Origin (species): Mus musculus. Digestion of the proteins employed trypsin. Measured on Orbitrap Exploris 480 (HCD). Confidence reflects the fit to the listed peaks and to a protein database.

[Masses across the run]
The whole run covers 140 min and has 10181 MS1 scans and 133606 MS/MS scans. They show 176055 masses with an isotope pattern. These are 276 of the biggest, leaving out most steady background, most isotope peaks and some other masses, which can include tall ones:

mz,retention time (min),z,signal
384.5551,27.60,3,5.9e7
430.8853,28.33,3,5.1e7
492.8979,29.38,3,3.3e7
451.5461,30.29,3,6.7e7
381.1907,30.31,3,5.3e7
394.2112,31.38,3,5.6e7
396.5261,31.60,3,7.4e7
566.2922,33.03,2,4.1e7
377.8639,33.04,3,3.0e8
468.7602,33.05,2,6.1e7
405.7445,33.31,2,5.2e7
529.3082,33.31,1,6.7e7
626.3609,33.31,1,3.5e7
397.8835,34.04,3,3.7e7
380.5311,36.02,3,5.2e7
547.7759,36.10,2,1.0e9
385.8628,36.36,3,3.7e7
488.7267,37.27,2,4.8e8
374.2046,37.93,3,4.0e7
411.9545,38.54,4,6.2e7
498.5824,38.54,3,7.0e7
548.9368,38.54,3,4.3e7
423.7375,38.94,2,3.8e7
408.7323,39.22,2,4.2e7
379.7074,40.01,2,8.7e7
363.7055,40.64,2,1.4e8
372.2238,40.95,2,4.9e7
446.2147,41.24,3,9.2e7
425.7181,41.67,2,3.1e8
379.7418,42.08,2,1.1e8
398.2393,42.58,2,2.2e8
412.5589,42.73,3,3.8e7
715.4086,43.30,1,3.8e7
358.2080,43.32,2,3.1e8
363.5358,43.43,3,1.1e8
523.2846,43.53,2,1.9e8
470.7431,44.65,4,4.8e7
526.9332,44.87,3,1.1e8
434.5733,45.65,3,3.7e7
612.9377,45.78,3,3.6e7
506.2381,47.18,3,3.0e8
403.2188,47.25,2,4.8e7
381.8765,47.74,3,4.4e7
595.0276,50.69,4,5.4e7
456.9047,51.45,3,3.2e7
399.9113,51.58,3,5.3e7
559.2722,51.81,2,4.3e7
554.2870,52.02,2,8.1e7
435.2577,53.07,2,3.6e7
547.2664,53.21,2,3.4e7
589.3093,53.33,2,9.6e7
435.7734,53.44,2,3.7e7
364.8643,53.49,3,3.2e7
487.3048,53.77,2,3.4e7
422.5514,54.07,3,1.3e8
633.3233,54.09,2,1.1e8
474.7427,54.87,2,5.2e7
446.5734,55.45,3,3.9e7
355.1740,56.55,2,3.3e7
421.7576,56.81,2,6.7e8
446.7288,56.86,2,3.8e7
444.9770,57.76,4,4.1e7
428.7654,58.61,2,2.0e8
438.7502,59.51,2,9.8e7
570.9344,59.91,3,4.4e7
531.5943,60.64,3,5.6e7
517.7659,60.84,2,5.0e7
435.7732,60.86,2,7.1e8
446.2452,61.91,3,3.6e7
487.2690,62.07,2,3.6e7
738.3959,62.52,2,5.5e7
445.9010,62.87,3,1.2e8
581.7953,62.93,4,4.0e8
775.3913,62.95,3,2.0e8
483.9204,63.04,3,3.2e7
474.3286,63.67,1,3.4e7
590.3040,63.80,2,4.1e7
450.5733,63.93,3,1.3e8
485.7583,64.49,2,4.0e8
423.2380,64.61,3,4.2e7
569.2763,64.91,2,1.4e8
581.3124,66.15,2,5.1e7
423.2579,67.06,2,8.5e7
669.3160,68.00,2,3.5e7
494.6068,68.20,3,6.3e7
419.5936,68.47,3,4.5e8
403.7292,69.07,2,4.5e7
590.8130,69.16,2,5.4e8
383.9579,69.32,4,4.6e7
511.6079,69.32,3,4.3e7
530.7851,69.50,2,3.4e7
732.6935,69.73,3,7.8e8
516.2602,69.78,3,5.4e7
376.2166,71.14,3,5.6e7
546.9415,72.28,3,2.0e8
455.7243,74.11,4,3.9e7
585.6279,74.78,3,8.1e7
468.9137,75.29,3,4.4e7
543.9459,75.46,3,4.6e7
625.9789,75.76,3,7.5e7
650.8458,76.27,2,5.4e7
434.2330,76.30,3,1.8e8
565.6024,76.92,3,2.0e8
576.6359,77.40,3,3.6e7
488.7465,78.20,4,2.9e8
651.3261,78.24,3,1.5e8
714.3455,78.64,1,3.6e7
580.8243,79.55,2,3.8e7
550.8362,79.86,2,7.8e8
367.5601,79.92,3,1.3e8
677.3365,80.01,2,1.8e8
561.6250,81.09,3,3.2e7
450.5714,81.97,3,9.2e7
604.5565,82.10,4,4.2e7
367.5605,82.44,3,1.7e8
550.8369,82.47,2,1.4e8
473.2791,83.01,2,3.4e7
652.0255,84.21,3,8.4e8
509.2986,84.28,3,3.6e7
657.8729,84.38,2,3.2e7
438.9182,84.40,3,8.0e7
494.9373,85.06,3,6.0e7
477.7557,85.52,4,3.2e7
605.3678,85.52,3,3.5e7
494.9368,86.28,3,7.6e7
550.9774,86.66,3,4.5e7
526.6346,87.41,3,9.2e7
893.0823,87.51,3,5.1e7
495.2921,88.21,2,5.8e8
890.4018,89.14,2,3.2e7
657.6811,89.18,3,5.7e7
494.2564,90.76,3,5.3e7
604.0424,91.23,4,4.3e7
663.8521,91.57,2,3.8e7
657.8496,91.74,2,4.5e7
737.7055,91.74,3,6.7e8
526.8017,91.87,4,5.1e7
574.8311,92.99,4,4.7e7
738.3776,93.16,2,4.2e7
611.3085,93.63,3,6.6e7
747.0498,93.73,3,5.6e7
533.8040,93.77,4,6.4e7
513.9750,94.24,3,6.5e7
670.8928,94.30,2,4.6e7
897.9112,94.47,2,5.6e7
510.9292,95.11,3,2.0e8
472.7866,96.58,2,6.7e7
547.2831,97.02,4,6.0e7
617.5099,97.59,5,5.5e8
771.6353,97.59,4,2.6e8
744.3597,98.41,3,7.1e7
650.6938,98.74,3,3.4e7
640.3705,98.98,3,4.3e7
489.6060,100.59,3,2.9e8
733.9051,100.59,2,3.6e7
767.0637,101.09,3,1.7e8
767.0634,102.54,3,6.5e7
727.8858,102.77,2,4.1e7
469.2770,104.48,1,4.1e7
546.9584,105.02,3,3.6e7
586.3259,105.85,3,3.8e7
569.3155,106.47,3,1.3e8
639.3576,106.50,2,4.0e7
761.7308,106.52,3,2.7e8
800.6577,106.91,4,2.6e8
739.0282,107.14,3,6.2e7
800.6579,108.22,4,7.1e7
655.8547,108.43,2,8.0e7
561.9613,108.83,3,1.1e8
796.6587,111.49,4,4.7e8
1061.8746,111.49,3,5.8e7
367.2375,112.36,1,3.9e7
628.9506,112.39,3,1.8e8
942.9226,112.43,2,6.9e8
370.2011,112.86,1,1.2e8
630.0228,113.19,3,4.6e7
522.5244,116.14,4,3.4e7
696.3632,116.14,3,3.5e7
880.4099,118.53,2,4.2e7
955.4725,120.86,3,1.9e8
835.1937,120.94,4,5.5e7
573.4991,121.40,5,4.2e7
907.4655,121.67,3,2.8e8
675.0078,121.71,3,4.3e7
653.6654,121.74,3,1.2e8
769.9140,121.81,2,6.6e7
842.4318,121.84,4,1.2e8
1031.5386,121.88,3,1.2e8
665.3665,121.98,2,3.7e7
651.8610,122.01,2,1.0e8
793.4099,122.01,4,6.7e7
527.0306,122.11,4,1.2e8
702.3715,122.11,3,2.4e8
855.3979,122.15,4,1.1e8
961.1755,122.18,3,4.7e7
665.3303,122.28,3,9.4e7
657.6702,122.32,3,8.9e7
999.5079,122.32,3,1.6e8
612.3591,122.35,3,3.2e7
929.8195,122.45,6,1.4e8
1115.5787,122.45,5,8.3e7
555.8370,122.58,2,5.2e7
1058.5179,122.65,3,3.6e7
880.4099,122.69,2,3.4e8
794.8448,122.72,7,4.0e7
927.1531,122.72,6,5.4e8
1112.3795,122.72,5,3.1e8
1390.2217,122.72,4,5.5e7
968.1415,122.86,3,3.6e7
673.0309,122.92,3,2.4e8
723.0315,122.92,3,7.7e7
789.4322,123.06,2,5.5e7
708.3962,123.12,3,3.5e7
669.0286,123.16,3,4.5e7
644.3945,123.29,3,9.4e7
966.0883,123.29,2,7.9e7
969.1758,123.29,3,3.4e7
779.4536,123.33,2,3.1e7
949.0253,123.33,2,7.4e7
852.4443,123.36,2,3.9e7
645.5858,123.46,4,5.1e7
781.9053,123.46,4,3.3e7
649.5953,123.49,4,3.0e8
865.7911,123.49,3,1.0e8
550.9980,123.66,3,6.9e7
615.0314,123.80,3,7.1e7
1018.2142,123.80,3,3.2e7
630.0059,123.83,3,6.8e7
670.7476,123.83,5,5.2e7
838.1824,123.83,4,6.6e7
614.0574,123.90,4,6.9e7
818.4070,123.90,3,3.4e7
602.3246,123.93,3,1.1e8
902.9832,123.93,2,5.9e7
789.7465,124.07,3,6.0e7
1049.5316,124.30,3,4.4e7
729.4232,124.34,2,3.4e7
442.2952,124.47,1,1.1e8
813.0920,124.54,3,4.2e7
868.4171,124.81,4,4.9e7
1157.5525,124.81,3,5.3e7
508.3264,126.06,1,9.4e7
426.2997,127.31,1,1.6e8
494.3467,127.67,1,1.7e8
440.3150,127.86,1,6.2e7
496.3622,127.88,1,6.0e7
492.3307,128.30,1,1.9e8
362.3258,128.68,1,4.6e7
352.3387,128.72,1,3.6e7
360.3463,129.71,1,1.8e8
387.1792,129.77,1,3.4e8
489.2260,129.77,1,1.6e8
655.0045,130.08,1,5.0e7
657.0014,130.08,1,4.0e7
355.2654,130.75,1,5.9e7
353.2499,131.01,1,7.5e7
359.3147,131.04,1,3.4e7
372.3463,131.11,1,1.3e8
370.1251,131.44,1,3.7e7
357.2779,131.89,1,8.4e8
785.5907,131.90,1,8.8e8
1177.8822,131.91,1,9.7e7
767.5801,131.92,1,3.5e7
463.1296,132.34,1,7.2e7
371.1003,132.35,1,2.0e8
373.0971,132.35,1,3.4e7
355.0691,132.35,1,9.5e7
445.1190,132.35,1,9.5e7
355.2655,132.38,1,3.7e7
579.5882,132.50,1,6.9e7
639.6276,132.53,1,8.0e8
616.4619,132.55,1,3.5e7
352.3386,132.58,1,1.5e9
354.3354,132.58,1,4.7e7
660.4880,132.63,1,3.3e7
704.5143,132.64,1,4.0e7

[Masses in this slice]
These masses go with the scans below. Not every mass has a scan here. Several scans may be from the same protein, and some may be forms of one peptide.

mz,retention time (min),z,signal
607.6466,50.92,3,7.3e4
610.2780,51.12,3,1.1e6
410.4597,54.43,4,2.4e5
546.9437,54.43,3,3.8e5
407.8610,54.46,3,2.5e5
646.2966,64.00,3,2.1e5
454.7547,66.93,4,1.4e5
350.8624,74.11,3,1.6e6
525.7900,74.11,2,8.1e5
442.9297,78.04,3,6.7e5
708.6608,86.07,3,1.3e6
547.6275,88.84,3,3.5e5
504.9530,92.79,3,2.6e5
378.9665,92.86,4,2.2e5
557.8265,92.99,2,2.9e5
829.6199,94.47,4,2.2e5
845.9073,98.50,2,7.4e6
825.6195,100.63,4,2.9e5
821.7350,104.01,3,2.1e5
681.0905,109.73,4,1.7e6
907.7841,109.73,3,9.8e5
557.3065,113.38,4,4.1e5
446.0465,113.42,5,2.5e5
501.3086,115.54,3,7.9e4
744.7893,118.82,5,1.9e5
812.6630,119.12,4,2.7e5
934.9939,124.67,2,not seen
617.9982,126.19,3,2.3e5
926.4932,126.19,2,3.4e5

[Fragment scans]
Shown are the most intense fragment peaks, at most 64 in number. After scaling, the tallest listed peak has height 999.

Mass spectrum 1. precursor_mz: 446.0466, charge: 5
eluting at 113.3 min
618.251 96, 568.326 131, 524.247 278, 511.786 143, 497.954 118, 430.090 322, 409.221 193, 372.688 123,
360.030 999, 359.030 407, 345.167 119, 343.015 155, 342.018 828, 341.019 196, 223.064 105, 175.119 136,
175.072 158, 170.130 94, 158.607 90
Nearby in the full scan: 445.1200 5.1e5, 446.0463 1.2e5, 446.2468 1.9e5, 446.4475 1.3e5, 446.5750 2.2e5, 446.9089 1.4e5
First choice: ALHHGIDLEKIKAYIDSFR
Reliability: 60%
Protein: Aspartate--tRNA ligase, cytoplasmic (Dars1, Q922B2), if the peptide is right
Annotated peaks: y4 = 524.247 | y3 = 409.221 | y1 = 175.119 | b15 3+ = 568.326

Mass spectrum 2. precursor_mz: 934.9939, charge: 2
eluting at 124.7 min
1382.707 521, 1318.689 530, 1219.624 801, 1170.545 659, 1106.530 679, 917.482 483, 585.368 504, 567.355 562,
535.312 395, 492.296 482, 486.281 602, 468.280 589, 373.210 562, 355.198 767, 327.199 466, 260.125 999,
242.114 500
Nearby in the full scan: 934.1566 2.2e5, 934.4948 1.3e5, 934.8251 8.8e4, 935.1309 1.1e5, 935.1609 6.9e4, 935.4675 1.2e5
First choice: TGTIIVIDMLM[+15.9949]ESISTK via the M+1 peak
Reliability: 45%
Also possible: TGTIIVIDM[+15.9949]LMESISTK via the M+1 peak, 45%
The peaks do not settle the modification site.
Protein: Tyrosine-protein phosphatase non-receptor type 6 (Ptpn6, P29351)
Annotated peaks (best match): b3 = 260.125 | y11-CH4SO = 1219.624 | b4-H2O = 355.198 | y10 = 1170.545 | b5-H2O = 468.280 | b6-H2O = 567.355 | b4 = 373.210 | y12 = 1382.707 | b6 = 585.368 | b3-H2O = 242.114 | y5 = 535.312

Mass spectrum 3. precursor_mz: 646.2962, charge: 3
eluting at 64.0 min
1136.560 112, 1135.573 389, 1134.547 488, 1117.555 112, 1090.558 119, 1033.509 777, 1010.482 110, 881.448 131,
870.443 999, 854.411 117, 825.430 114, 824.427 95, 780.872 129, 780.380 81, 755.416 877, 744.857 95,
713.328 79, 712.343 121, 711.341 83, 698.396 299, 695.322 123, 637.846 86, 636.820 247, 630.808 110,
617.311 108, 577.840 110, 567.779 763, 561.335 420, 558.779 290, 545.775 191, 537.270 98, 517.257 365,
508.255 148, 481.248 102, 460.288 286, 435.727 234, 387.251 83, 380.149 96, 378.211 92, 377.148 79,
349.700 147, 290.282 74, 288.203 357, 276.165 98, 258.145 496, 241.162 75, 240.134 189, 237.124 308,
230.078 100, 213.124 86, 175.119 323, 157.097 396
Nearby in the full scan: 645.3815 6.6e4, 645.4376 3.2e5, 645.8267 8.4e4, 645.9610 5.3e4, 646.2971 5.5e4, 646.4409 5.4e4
First choice: NDFAVESYESKEAYQR via the M+1 peak
Reliability: 90%
Protein: Protein Niban 1 (Niban1, Q3UW53)
Annotated peaks: y1 = 175.119 | y7 = 881.448 | y11 2+ = 695.322 | y8 = 1010.482 | y10 2+ = 630.808 | b2 = 230.078 | y4 = 537.270 | y12 2+ = 744.857 | y13 2+ = 780.380 | b3 = 377.148

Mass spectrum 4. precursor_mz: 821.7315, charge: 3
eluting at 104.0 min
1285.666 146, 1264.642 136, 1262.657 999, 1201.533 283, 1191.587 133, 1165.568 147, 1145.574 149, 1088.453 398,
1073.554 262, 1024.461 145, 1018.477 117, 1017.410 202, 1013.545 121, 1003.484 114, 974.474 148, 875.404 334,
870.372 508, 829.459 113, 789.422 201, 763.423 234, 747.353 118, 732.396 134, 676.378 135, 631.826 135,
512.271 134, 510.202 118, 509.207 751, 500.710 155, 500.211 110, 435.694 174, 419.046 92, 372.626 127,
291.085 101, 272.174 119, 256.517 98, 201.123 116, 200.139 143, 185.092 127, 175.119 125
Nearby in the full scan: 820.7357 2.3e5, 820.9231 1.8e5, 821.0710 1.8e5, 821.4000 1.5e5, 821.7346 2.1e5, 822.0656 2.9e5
First choice: HNLFEDNM[+15.9949]ALPSESVSSLTDLK
Reliability: 90%
Protein: Protein Niban 1 (Niban1, Q3UW53)
Annotated peaks: y12 = 1262.657 | b8 2+ = 509.207 | b7 = 870.372 | b9 = 1088.453 | b10 = 1201.533 | y7 = 763.423 | b8 = 1017.410 | b7 2+ = 435.694 | y12 2+ = 631.826 | y6 = 676.378 | b4 = 512.271 | internal PS = 185.092 | internal SL = 201.123 | b8-H2O 2+ = 500.211

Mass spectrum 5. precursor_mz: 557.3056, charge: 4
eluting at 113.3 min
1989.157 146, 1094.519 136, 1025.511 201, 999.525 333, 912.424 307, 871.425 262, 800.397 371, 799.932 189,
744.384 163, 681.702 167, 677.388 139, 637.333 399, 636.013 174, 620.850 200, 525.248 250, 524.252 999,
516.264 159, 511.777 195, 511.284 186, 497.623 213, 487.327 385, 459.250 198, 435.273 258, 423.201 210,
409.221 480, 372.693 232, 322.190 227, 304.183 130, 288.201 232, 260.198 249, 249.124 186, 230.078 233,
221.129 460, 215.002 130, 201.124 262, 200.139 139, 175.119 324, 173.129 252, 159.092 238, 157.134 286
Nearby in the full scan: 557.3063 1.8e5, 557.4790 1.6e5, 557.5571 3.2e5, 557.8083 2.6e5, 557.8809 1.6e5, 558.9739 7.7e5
First choice: ALHHGIDLEKIKAYIDSFR
Reliability: 99%
Protein: Aspartate--tRNA ligase, cytoplasmic (Dars1, Q922B2)
Annotated peaks: y4 = 524.252 | y3 = 409.221 | y5 = 637.333 | y6 = 800.397 | y8 = 999.525 | y1 = 175.119 | a2 = 157.134 | y7 = 871.425 | b7 2+ = 372.693 | b3 = 322.190 | internal HGID = 423.201 | y10 2+ = 620.850 | b4 = 459.250 | b7 = 744.384 | b5 = 516.264 | internal KA = 200.139 | b3-H2O = 304.183

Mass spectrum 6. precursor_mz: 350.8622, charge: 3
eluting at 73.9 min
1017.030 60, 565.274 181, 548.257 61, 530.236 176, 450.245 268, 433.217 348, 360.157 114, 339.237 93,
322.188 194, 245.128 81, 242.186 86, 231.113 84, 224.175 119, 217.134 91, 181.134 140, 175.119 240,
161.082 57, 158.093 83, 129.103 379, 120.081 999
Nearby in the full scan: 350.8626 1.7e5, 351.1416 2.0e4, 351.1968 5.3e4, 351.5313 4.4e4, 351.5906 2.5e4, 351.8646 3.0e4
First choice: KLPFDQFR
Reliability: 99%
Protein: Ectonucleoside triphosphate diphosphohydrolase 1 (Entpd1, P55772)
Annotated peaks: imm(F) = 120.081 | y3-NH3 = 433.217 | y3 = 450.245 | y1 = 175.119 | y2 = 322.188 | y4 = 565.274 | b2-H2O = 224.175 | internal PFD = 360.157 | b3 = 339.237 | internal PF-CO = 217.134 | b2 = 242.186 | y1-NH3 = 158.093 | internal PF = 245.128

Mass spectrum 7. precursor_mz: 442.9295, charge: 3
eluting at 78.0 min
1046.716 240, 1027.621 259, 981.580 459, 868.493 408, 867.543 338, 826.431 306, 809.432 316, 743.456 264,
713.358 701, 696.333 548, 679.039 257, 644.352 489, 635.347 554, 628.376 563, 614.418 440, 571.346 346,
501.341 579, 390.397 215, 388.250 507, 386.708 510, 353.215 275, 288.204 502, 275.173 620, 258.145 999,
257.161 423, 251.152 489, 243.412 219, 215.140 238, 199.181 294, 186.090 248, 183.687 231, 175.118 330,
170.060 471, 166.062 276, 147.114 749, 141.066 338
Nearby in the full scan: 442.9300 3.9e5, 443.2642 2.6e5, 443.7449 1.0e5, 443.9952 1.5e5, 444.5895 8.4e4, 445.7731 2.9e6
First choice: ANERLELLLQK
Reliability: 99%
Protein: Cohesin subunit SA-1 (Stag1, Q9D3E6) (or a close relative)
Annotated peaks: y2-NH3 = 258.145 | y1 = 147.114 | b6 = 713.358 | y2 = 275.173 | y4 = 501.341 | y10 2+ = 628.376 | b6-NH3 = 696.333 | y3 = 388.250 | y5 = 614.418 | y2-H2O = 257.161 | y9 2+ = 571.346 | b7 = 826.431 | y6 = 743.456 | b2 = 186.090

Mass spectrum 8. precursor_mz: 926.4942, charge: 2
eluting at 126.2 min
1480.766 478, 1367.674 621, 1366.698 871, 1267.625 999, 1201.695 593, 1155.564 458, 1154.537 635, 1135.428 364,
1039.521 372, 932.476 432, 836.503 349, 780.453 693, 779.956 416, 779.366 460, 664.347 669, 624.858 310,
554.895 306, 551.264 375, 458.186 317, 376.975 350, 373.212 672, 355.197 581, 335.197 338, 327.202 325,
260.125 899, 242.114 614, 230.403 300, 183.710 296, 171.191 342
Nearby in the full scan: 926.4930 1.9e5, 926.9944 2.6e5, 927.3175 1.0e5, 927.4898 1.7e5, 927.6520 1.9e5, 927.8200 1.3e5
First choice: TGTIIVIDMLMESISTK
Reliability: 99%
Protein: Tyrosine-protein phosphatase non-receptor type 6 (Ptpn6, P29351)
Annotated peaks: y11 = 1267.625 | b3 = 260.125 | y12 = 1366.698 | b4 = 373.212 | y6 = 664.347 | y10 = 1154.537 | b3-H2O = 242.114 | b4-H2O = 355.197 | y9 = 1039.521 | y3 = 335.197

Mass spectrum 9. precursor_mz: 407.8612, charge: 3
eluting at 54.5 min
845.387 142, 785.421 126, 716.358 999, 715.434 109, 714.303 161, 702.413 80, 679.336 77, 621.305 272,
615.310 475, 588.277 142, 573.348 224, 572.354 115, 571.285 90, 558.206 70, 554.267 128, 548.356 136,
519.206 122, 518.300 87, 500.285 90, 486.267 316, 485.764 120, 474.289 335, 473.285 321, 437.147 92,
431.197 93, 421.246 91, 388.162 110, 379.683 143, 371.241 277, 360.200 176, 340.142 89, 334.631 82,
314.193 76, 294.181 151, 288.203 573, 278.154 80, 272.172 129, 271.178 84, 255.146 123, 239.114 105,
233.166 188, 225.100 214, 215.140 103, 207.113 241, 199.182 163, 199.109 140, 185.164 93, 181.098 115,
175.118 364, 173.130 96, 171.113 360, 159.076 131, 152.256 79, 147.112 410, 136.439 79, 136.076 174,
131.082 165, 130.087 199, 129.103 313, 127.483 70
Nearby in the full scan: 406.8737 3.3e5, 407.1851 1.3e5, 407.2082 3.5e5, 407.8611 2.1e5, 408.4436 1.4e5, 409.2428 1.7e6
First choice: ASAFSHSMDLR
Reliability: 99%
Protein: Isoform 2 of Hormone-sensitive lipase (Lipe, P54310-2) (or a close relative)
Annotated peaks: y2 = 288.203 | y1 = 175.118 | y5 = 621.305 | a2 = 131.082 | y6 2+ = 379.683 | y7 = 845.387 | b2 = 159.076 | y2-NH3 = 271.178
Apparently also in the isolation window: HSYMQVINAR (3+, m/z 406.87): b2 = 225.100 | y3 = 360.200 | b3 = 388.162 | y4 = 473.285 | y5 = 572.354

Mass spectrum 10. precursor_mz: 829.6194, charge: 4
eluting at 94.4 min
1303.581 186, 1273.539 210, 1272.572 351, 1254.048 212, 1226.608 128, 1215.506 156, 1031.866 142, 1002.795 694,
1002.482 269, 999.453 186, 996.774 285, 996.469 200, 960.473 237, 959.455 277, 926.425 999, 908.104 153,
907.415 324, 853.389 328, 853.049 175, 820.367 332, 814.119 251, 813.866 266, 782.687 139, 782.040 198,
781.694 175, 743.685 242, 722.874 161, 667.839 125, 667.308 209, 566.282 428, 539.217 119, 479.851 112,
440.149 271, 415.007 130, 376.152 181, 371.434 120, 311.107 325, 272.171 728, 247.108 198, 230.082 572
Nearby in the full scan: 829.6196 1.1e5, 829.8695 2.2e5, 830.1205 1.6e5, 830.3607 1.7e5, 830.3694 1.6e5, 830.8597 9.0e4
First choice: YM[+15.9949]EVGYVDDTEFVRFDSDAENPRYEPR
Reliability: 90%
Protein: H-2 class I histocompatibility antigen, K-B alpha chain (H2-K1, P01901)
Annotated peaks: y23 3+ = 926.425 | y2 = 272.171 | y9 2+ = 566.282 | y21 3+ isotope = 853.389 | b2 = 311.107 | y22 3+ = 907.415 | y24 3+ = 959.455 | b3 = 440.149 | y11 2+ = 667.308 | b2-CH4SO = 247.108 | b3-CH4SO = 376.152 | y21 3+ = 853.049 | y19 3+ = 781.694 | b4 = 539.217

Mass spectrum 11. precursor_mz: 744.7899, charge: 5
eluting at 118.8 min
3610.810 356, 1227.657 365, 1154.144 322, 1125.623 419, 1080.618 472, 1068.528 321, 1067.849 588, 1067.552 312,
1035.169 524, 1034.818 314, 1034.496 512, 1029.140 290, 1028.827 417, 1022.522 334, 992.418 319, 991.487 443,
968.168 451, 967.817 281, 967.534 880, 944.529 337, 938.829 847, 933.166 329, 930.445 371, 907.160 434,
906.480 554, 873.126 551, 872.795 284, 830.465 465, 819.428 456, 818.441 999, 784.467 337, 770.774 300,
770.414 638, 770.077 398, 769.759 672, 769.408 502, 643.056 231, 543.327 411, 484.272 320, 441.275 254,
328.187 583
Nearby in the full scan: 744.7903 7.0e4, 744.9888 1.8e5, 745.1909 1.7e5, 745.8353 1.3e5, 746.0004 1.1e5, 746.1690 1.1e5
First choice: VIDLSQYSPTYFGPEHAQVLSGHLLHSSLPGLTR
Reliability: 90%
Protein: DmX-like protein 1 (Dmxl1, Q6PNC0)
Annotated peaks: y23 3+ = 818.441 | y9 = 967.534 | y26 3+ = 938.829 | b3 = 328.187 | y25 3+ = 906.480 | y24 3+ isotope = 873.126 | y10 = 1080.618 | b7 = 819.428 | y5 = 543.327 | y9 2+ = 484.272 | y24 3+ = 872.795 | b4 = 441.275

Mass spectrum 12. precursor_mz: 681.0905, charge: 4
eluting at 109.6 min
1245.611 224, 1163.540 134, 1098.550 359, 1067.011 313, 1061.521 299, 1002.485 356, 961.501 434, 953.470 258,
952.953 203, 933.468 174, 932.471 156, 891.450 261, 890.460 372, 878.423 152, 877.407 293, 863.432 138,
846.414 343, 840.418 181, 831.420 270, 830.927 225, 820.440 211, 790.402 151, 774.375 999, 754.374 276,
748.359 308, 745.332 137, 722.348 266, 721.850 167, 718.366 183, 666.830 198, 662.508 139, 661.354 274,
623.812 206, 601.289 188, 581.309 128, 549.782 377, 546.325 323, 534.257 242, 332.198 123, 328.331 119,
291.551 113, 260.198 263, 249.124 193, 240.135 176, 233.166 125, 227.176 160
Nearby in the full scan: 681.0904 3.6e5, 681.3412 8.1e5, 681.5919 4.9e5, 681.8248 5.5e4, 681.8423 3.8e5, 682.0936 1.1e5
First choice: ALFEKEVDELSQSFHATQDSAQLK
Reliability: 99%
Protein: Protein Niban 1 (Niban1, Q3UW53)
Annotated peaks: y14 2+ = 774.375 | y9 = 961.501 | y10 2+ = 549.782 | y8 = 890.460 | y10 = 1098.550 | y18 2+ = 1002.485 | y22 3+ = 846.414 | y5 = 546.325 | y19 2+ = 1067.011 | b9 = 1061.521 | y20 3+ = 754.374 | y6 = 661.354 | y13-NH3 2+ = 722.348 | y2 = 260.198 | internal FEKE = 534.257 | y15 2+ = 830.927 | y11 = 1245.611 | y17 2+ = 952.953 | y12 2+ = 666.830 | b6 = 718.366 | b8 isotope = 933.468 | y13-H2O 2+ = 721.850 | b8 = 932.471 | b3 = 332.198

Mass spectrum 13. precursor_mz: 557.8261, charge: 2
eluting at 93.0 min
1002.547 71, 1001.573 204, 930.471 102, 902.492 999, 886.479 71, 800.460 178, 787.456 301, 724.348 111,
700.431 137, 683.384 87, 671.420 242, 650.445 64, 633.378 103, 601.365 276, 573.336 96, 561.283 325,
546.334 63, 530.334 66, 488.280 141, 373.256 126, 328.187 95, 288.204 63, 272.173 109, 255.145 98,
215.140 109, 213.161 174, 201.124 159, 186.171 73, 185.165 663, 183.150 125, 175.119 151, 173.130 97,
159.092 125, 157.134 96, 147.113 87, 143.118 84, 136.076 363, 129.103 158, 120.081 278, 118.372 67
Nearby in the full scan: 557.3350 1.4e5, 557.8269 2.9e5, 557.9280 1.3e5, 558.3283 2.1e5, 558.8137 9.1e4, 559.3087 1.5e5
First choice: LVDSVLDVVR
Reliability: 99%
Protein: Tubulin beta-2A chain (Tubb2a, Q7TMM9) (or a close relative)
Annotated peaks: y8 = 902.492 | a2 = 185.165 | y7 = 787.456 | y5 = 601.365 | y9 = 1001.573 | b2 = 213.161 | y1 = 175.119 | y4 = 488.280 | y6 = 700.431 | y3 = 373.256 | b3 = 328.187

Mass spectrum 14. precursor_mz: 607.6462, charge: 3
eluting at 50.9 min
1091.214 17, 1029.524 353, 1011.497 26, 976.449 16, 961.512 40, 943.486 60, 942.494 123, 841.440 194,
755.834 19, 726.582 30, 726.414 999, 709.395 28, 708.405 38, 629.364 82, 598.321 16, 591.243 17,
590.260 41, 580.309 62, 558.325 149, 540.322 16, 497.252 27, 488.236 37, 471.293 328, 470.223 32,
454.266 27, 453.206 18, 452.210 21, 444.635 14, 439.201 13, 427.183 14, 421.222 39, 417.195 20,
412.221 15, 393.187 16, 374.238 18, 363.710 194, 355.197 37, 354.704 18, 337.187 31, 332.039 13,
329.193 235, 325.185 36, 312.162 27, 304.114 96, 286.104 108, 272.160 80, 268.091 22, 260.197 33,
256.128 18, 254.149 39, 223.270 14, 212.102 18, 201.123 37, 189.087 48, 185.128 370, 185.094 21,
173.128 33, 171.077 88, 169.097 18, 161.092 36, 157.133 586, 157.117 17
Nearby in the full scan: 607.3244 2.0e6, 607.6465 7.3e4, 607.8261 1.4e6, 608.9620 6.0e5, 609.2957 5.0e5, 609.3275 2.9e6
First choice: not identified
A peptide near this m/z would explain some peaks: ALSTDPASPNLK (2+, m/z 607.32): b2 = 185.128 | y2 = 260.197 | b3 = 272.160 | y3 = 374.238 | y4 = 471.293 | b5 = 488.236 | y5 = 558.325 | y6 = 629.364 | y7 = 726.414 | y8 = 841.440 | y9 = 942.494 | y10 = 1029.524

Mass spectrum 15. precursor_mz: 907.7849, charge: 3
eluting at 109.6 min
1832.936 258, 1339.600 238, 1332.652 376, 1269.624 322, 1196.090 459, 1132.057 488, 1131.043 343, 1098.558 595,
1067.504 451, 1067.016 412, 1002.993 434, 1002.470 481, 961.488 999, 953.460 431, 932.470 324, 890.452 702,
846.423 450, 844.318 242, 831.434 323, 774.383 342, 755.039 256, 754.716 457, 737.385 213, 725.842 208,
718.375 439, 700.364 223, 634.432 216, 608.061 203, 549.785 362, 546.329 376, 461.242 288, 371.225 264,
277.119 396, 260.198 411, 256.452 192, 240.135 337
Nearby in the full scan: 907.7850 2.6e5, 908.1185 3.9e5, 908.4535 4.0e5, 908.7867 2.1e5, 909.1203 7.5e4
Same neutral mass as scan 12, at another charge and at about the same time. Recurring here: that scan's y5, y8, y9, y10, y10 2+, y14 2+, y18 2+ and y19 2+.
First choice: ALFEKEVDELSQSFHATQDSAQLK
Reliability: 90%
Protein: Protein Niban 1 (Niban1, Q3UW53)
Annotated peaks: y9 = 961.488 | y8 = 890.452 | y10 = 1098.558 | y18 2+ = 1002.470 | b6 = 718.375 | y19 2+ = 1067.016 | y2 = 260.198 | internal FE = 277.119 | y5 = 546.329 | y12 = 1332.652 | y10 2+ = 549.785 | y20 2+ = 1131.043 | y14 2+ = 774.383 | b8 = 932.470 | b4 = 461.242 | y3-NH3 = 371.225 | b6-H2O = 700.364

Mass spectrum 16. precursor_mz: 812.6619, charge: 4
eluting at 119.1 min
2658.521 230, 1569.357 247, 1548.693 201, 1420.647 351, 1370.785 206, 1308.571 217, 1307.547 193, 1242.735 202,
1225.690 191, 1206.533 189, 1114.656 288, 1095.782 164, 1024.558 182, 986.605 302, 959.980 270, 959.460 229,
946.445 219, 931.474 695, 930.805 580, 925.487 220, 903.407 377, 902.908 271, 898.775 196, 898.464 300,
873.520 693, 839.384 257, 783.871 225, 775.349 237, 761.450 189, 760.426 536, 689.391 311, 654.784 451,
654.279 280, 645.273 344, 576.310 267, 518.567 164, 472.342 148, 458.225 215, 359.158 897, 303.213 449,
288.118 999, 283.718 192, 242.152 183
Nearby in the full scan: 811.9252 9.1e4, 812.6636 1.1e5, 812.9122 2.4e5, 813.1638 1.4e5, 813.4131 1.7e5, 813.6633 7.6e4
First choice: SEAAVPPWVESHDEETIQQQILALSADKR
Reliability: 90%
Protein: Synapse-associated protein 1 (Syap1, Q9D5V6)
Annotated peaks: b3 = 288.118 | b4 = 359.158 | y8 = 873.520 | y24 3+ = 930.805 | y7 = 760.426 | y2 = 303.213 | y6 = 689.391 | y9 = 986.605 | y23 3+ = 898.464 | y10 = 1114.656 | y5 = 576.310 | b5 = 458.225 | y12 = 1370.785 | y11 = 1242.735 | y11-NH3 = 1225.690 | internal IQ = 242.152

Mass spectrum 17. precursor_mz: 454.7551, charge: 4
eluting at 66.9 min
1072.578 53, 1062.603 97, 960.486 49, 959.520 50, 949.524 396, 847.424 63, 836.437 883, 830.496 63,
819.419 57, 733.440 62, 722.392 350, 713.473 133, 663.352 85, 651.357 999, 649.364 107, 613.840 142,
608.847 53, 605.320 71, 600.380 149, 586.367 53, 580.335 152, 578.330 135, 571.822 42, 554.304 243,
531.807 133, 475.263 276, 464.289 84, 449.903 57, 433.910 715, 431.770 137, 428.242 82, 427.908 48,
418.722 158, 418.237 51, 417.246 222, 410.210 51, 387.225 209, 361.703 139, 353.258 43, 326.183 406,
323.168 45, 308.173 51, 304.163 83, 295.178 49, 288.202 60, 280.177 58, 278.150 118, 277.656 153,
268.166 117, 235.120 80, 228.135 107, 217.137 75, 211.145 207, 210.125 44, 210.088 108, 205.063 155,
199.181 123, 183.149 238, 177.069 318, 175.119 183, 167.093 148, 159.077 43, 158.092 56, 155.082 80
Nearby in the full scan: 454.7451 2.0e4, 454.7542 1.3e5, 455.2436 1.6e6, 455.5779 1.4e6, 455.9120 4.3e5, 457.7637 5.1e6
First choice: GIFVHRYRDAIAEIR
Reliability: 90%
Protein: Cohesin subunit SA-1 (Stag1, Q9D3E6)
Annotated peaks: b5 = 554.304 | b4 = 417.246 | y1 = 175.119 | b5 2+ = 277.656 | y2 = 288.202 | y1-NH3 = 158.092

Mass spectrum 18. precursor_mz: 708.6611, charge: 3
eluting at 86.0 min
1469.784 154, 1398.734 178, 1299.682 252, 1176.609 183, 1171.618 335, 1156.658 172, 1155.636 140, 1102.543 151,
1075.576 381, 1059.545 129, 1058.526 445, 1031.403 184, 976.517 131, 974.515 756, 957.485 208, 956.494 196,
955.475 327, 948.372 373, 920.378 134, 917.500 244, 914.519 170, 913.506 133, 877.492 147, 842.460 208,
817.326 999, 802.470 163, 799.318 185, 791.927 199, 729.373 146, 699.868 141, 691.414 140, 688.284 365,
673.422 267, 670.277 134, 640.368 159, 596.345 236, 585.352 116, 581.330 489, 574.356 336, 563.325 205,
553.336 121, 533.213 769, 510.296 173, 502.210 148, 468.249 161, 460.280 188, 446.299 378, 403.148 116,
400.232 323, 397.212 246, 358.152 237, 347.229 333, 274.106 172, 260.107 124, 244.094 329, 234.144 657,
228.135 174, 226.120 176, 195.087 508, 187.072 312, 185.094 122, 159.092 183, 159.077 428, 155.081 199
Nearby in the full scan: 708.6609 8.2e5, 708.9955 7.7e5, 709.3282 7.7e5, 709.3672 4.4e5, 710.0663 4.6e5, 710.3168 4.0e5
First choice: GHYGSWEMTTGDEVQVLSK
Reliability: 99%
Protein: Protein Niban 1 (Niban1, Q3UW53)
Annotated peaks: b7 = 817.326 | y9 = 974.515 | y2 = 234.144 | b2 = 195.087 | y10-NH3 = 1058.526 | internal TG = 159.077 | y10 = 1075.576 | y4 = 446.299 | b8 = 948.372 | b6 = 688.284 | y5 = 574.356 | y3 = 347.229 | y6 = 673.422 | y8 = 917.500 | b3 = 358.152 | y9-NH3 = 957.485 | y9-H2O = 956.494 | b7-H2O = 799.318 | b9-H2O = 1031.403 | y11 = 1176.609 | imm(W) = 159.092 | internal VQ = 228.135 | internal TGD = 274.106 | y7 = 802.470 | b5 = 502.210 | b6-H2O = 670.277 | a8 = 920.378 | internal TGDE = 403.148
Apparently also in the isolation window: DAGEGLLAVQITDQEGKPQR (3+, m/z 709.03): b2 = 187.072 | b3 = 244.094 | y3 = 400.232 | y5 = 585.352 | y12 = 1398.734

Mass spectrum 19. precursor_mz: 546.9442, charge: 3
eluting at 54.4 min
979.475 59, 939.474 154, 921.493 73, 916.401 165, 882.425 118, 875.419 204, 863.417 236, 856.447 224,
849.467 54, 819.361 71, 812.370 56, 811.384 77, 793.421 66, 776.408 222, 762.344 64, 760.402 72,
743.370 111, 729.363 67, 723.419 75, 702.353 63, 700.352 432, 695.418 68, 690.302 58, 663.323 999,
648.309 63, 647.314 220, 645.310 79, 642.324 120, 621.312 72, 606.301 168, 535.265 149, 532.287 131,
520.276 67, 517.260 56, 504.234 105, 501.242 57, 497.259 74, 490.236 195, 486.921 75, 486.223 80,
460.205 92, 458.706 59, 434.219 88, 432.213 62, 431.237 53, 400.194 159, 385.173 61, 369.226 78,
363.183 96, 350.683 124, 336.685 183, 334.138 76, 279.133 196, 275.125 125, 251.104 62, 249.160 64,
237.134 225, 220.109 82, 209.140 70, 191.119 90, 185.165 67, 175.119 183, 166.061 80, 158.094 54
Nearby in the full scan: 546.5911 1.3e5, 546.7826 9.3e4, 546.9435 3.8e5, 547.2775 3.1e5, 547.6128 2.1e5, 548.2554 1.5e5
First choice: HHQTPVYLGATAGMR
Reliability: 99%
Protein: Ectonucleoside triphosphate diphosphohydrolase 1 (Entpd1, P55772)
Annotated peaks: y7 = 663.323 | b6 = 700.352 | b7 = 863.417 | y8 = 776.408 | y1 = 175.119 | y6 = 606.301 | y9 = 939.474 | y5 = 535.265 | b2 = 275.125 | b6 2+ = 350.683 | b4 = 504.234 | y3 = 363.183 | y4 = 434.219 | b4-H2O = 486.223 | y7-H2O = 645.310 | b7 2+ = 432.213 | b3-H2O = 385.173 | b9 2+ = 517.260 | y1-NH3 = 158.094

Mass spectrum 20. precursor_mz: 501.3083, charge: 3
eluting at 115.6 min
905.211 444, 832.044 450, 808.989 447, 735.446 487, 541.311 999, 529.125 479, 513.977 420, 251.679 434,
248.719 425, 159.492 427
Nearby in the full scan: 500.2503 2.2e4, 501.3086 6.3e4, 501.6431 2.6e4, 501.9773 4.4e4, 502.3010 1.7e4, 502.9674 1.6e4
First choice: IRAAEILYQLALK
Reliability: 60%
Protein: Alpha-mannosidase 2 (Man2a1, P27046), if the peptide is right
Annotated peaks: b5 = 541.311 | y6 = 735.446

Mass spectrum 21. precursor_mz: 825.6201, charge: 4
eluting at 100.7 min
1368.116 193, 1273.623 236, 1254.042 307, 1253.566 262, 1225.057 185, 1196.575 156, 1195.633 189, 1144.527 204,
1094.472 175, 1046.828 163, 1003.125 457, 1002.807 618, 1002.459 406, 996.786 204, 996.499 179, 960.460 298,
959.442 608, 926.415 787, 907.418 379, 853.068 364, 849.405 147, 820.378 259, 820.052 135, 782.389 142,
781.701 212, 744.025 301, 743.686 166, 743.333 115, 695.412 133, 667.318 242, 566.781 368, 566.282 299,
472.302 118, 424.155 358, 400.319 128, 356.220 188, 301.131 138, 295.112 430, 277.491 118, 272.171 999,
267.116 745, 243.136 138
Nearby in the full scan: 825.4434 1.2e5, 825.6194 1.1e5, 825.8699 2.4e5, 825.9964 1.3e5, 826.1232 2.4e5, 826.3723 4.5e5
Relative to scan 10, this peptide measures about 16.00 Da lighter. The peaks in common include that scan's y2, y9 2+, y11 2+, y19 3+, y21 3+, y22 3+ and y24 3+. Moved by the same mass: that scan's b2 to 295.112, b3 to 424.155.
First choice: YMEVGYVDDTEFVRFDSDAENPRYEPR
Reliability: 90%
Protein: H-2 class I histocompatibility antigen, K-B alpha chain (H2-K1, P01901)
Annotated peaks: y2 = 272.171 | b15 2+ = 926.415 | a2 = 267.116 | y24 3+ = 959.442 | b2 = 295.112 | y25 3+ = 1002.459 | y22 3+ = 907.418 | y9 2+ isotope = 566.781 | y21 3+ = 853.068 | b3 = 424.155 | y9 2+ = 566.282 | y11 2+ = 667.318 | y19 3+ = 781.701

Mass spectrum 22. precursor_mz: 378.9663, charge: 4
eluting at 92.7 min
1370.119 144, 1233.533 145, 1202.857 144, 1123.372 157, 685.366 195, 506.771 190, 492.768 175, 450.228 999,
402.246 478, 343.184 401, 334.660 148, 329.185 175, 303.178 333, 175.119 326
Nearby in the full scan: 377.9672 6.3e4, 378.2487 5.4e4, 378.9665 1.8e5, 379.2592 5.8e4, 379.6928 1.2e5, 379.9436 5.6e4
First choice: FRFPHVDLVVQR
Reliability: 99%
Protein: Protein Niban 1 (Niban1, Q3UW53)
Annotated peaks: b7 2+ = 450.228 | y3 = 402.246 | b5 2+ = 343.184 | y2 = 303.178 | y1 = 175.119 | b5 = 685.366 | b8 2+ = 506.771

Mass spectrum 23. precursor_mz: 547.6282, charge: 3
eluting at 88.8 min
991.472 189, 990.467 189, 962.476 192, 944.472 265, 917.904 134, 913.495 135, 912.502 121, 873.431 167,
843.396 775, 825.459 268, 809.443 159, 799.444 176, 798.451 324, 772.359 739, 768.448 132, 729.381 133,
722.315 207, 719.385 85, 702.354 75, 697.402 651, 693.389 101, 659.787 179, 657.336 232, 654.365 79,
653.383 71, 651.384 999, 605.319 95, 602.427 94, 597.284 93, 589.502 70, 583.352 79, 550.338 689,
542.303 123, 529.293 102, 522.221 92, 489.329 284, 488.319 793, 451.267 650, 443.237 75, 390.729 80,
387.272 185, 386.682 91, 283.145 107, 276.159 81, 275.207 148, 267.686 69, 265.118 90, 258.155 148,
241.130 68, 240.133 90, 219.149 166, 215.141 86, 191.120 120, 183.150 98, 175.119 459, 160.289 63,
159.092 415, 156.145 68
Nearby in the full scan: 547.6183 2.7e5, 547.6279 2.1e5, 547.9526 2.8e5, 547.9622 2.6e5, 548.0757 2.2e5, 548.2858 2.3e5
First choice: KTGIEEASGAFVYLR
Reliability: 99%
Protein: Tyrosine-protein phosphatase non-receptor type 6 (Ptpn6, P29351)
Annotated peaks: y4 = 550.338 | y5 = 697.402 | y3 = 451.267 | y1 = 175.119 | y7 = 825.459 | b10 = 944.472 | b9 = 873.431 | b7 = 729.381 | y6 = 768.448 | y8 = 912.502 | b5 = 529.293

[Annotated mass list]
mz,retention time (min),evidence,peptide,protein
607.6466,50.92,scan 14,not assigned,-
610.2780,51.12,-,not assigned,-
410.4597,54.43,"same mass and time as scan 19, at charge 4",HHQTPVYLGATAGMR,Entpd1
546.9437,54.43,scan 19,HHQTPVYLGATAGMR,Entpd1
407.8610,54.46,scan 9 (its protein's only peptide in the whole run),ASAFSHSMDLR,Lipe (or a close relative) (rests on one peptide)
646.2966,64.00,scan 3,NDFAVESYESKEAYQR via the M+1 peak,Niban1
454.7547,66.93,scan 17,GIFVHRYRDAIAEIR,Stag1
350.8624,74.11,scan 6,KLPFDQFR,Entpd1
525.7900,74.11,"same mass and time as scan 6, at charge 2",KLPFDQFR,Entpd1
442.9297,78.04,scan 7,ANERLELLLQK,Stag1 (or a close relative)
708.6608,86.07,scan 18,GHYGSWEMTTGDEVQVLSK,Niban1
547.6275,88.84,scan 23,KTGIEEASGAFVYLR,Ptpn6
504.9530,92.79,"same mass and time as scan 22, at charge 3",FRFPHVDLVVQR,Niban1
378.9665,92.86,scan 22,FRFPHVDLVVQR,Niban1
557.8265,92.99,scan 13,LVDSVLDVVR,Tubb2a (or a close relative)
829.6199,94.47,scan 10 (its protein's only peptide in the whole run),YM[+15.9949]EVGYVDDTEFVRFDSDAENPRYEPR,H2-K1 (rests on one peptide)
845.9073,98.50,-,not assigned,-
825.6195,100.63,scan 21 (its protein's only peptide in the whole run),YMEVGYVDDTEFVRFDSDAENPRYEPR,H2-K1 (rests on one peptide)
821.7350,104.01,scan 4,HNLFEDNM[+15.9949]ALPSESVSSLTDLK,Niban1
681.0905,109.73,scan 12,ALFEKEVDELSQSFHATQDSAQLK,Niban1
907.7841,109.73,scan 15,ALFEKEVDELSQSFHATQDSAQLK,Niban1
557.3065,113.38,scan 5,ALHHGIDLEKIKAYIDSFR,Dars1
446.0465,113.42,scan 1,ALHHGIDLEKIKAYIDSFR (uncertain),"Dars1, if the peptide is right"
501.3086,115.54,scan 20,IRAAEILYQLALK (uncertain),"Man2a1, if the peptide is right"
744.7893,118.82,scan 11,VIDLSQYSPTYFGPEHAQVLSGHLLHSSLPGLTR,Dmxl1
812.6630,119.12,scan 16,SEAAVPPWVESHDEETIQQQILALSADKR,Syap1
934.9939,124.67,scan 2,TGTIIVIDMLM[+15.9949]ESISTK via the M+1 peak (site uncertain),Ptpn6
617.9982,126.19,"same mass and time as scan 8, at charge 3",TGTIIVIDMLMESISTK,Ptpn6
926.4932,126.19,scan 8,TGTIIVIDMLMESISTK,Ptpn6

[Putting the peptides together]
- Scans 2, 8 and 23: 2 peptides of Tyrosine-protein phosphatase non-receptor type 6 (Ptpn6, P29351). These scans cover residues 196-210 and 460-476 of its 595 residues.
- Scans 3, 4, 12, 15, 18 and 22: 5 peptides of Protein Niban 1 (Niban1, Q3UW53). These scans cover residues 95-110, 224-242, 366-389, 426-437 and 565-586 of its 926 residues.
- Scans 6 and 19: 2 peptides of Ectonucleoside triphosphate diphosphohydrolase 1 (Entpd1, P55772). These scans cover residues 121-135 and 307-314 of its 510 residues.
- Scans 7 and 17: 2 peptides of Cohesin subunit SA-1 (Stag1, Q9D3E6). These scans cover residues 263-273 and 294-308 of its 1258 residues. 1 of the peptides could also come from a close relative.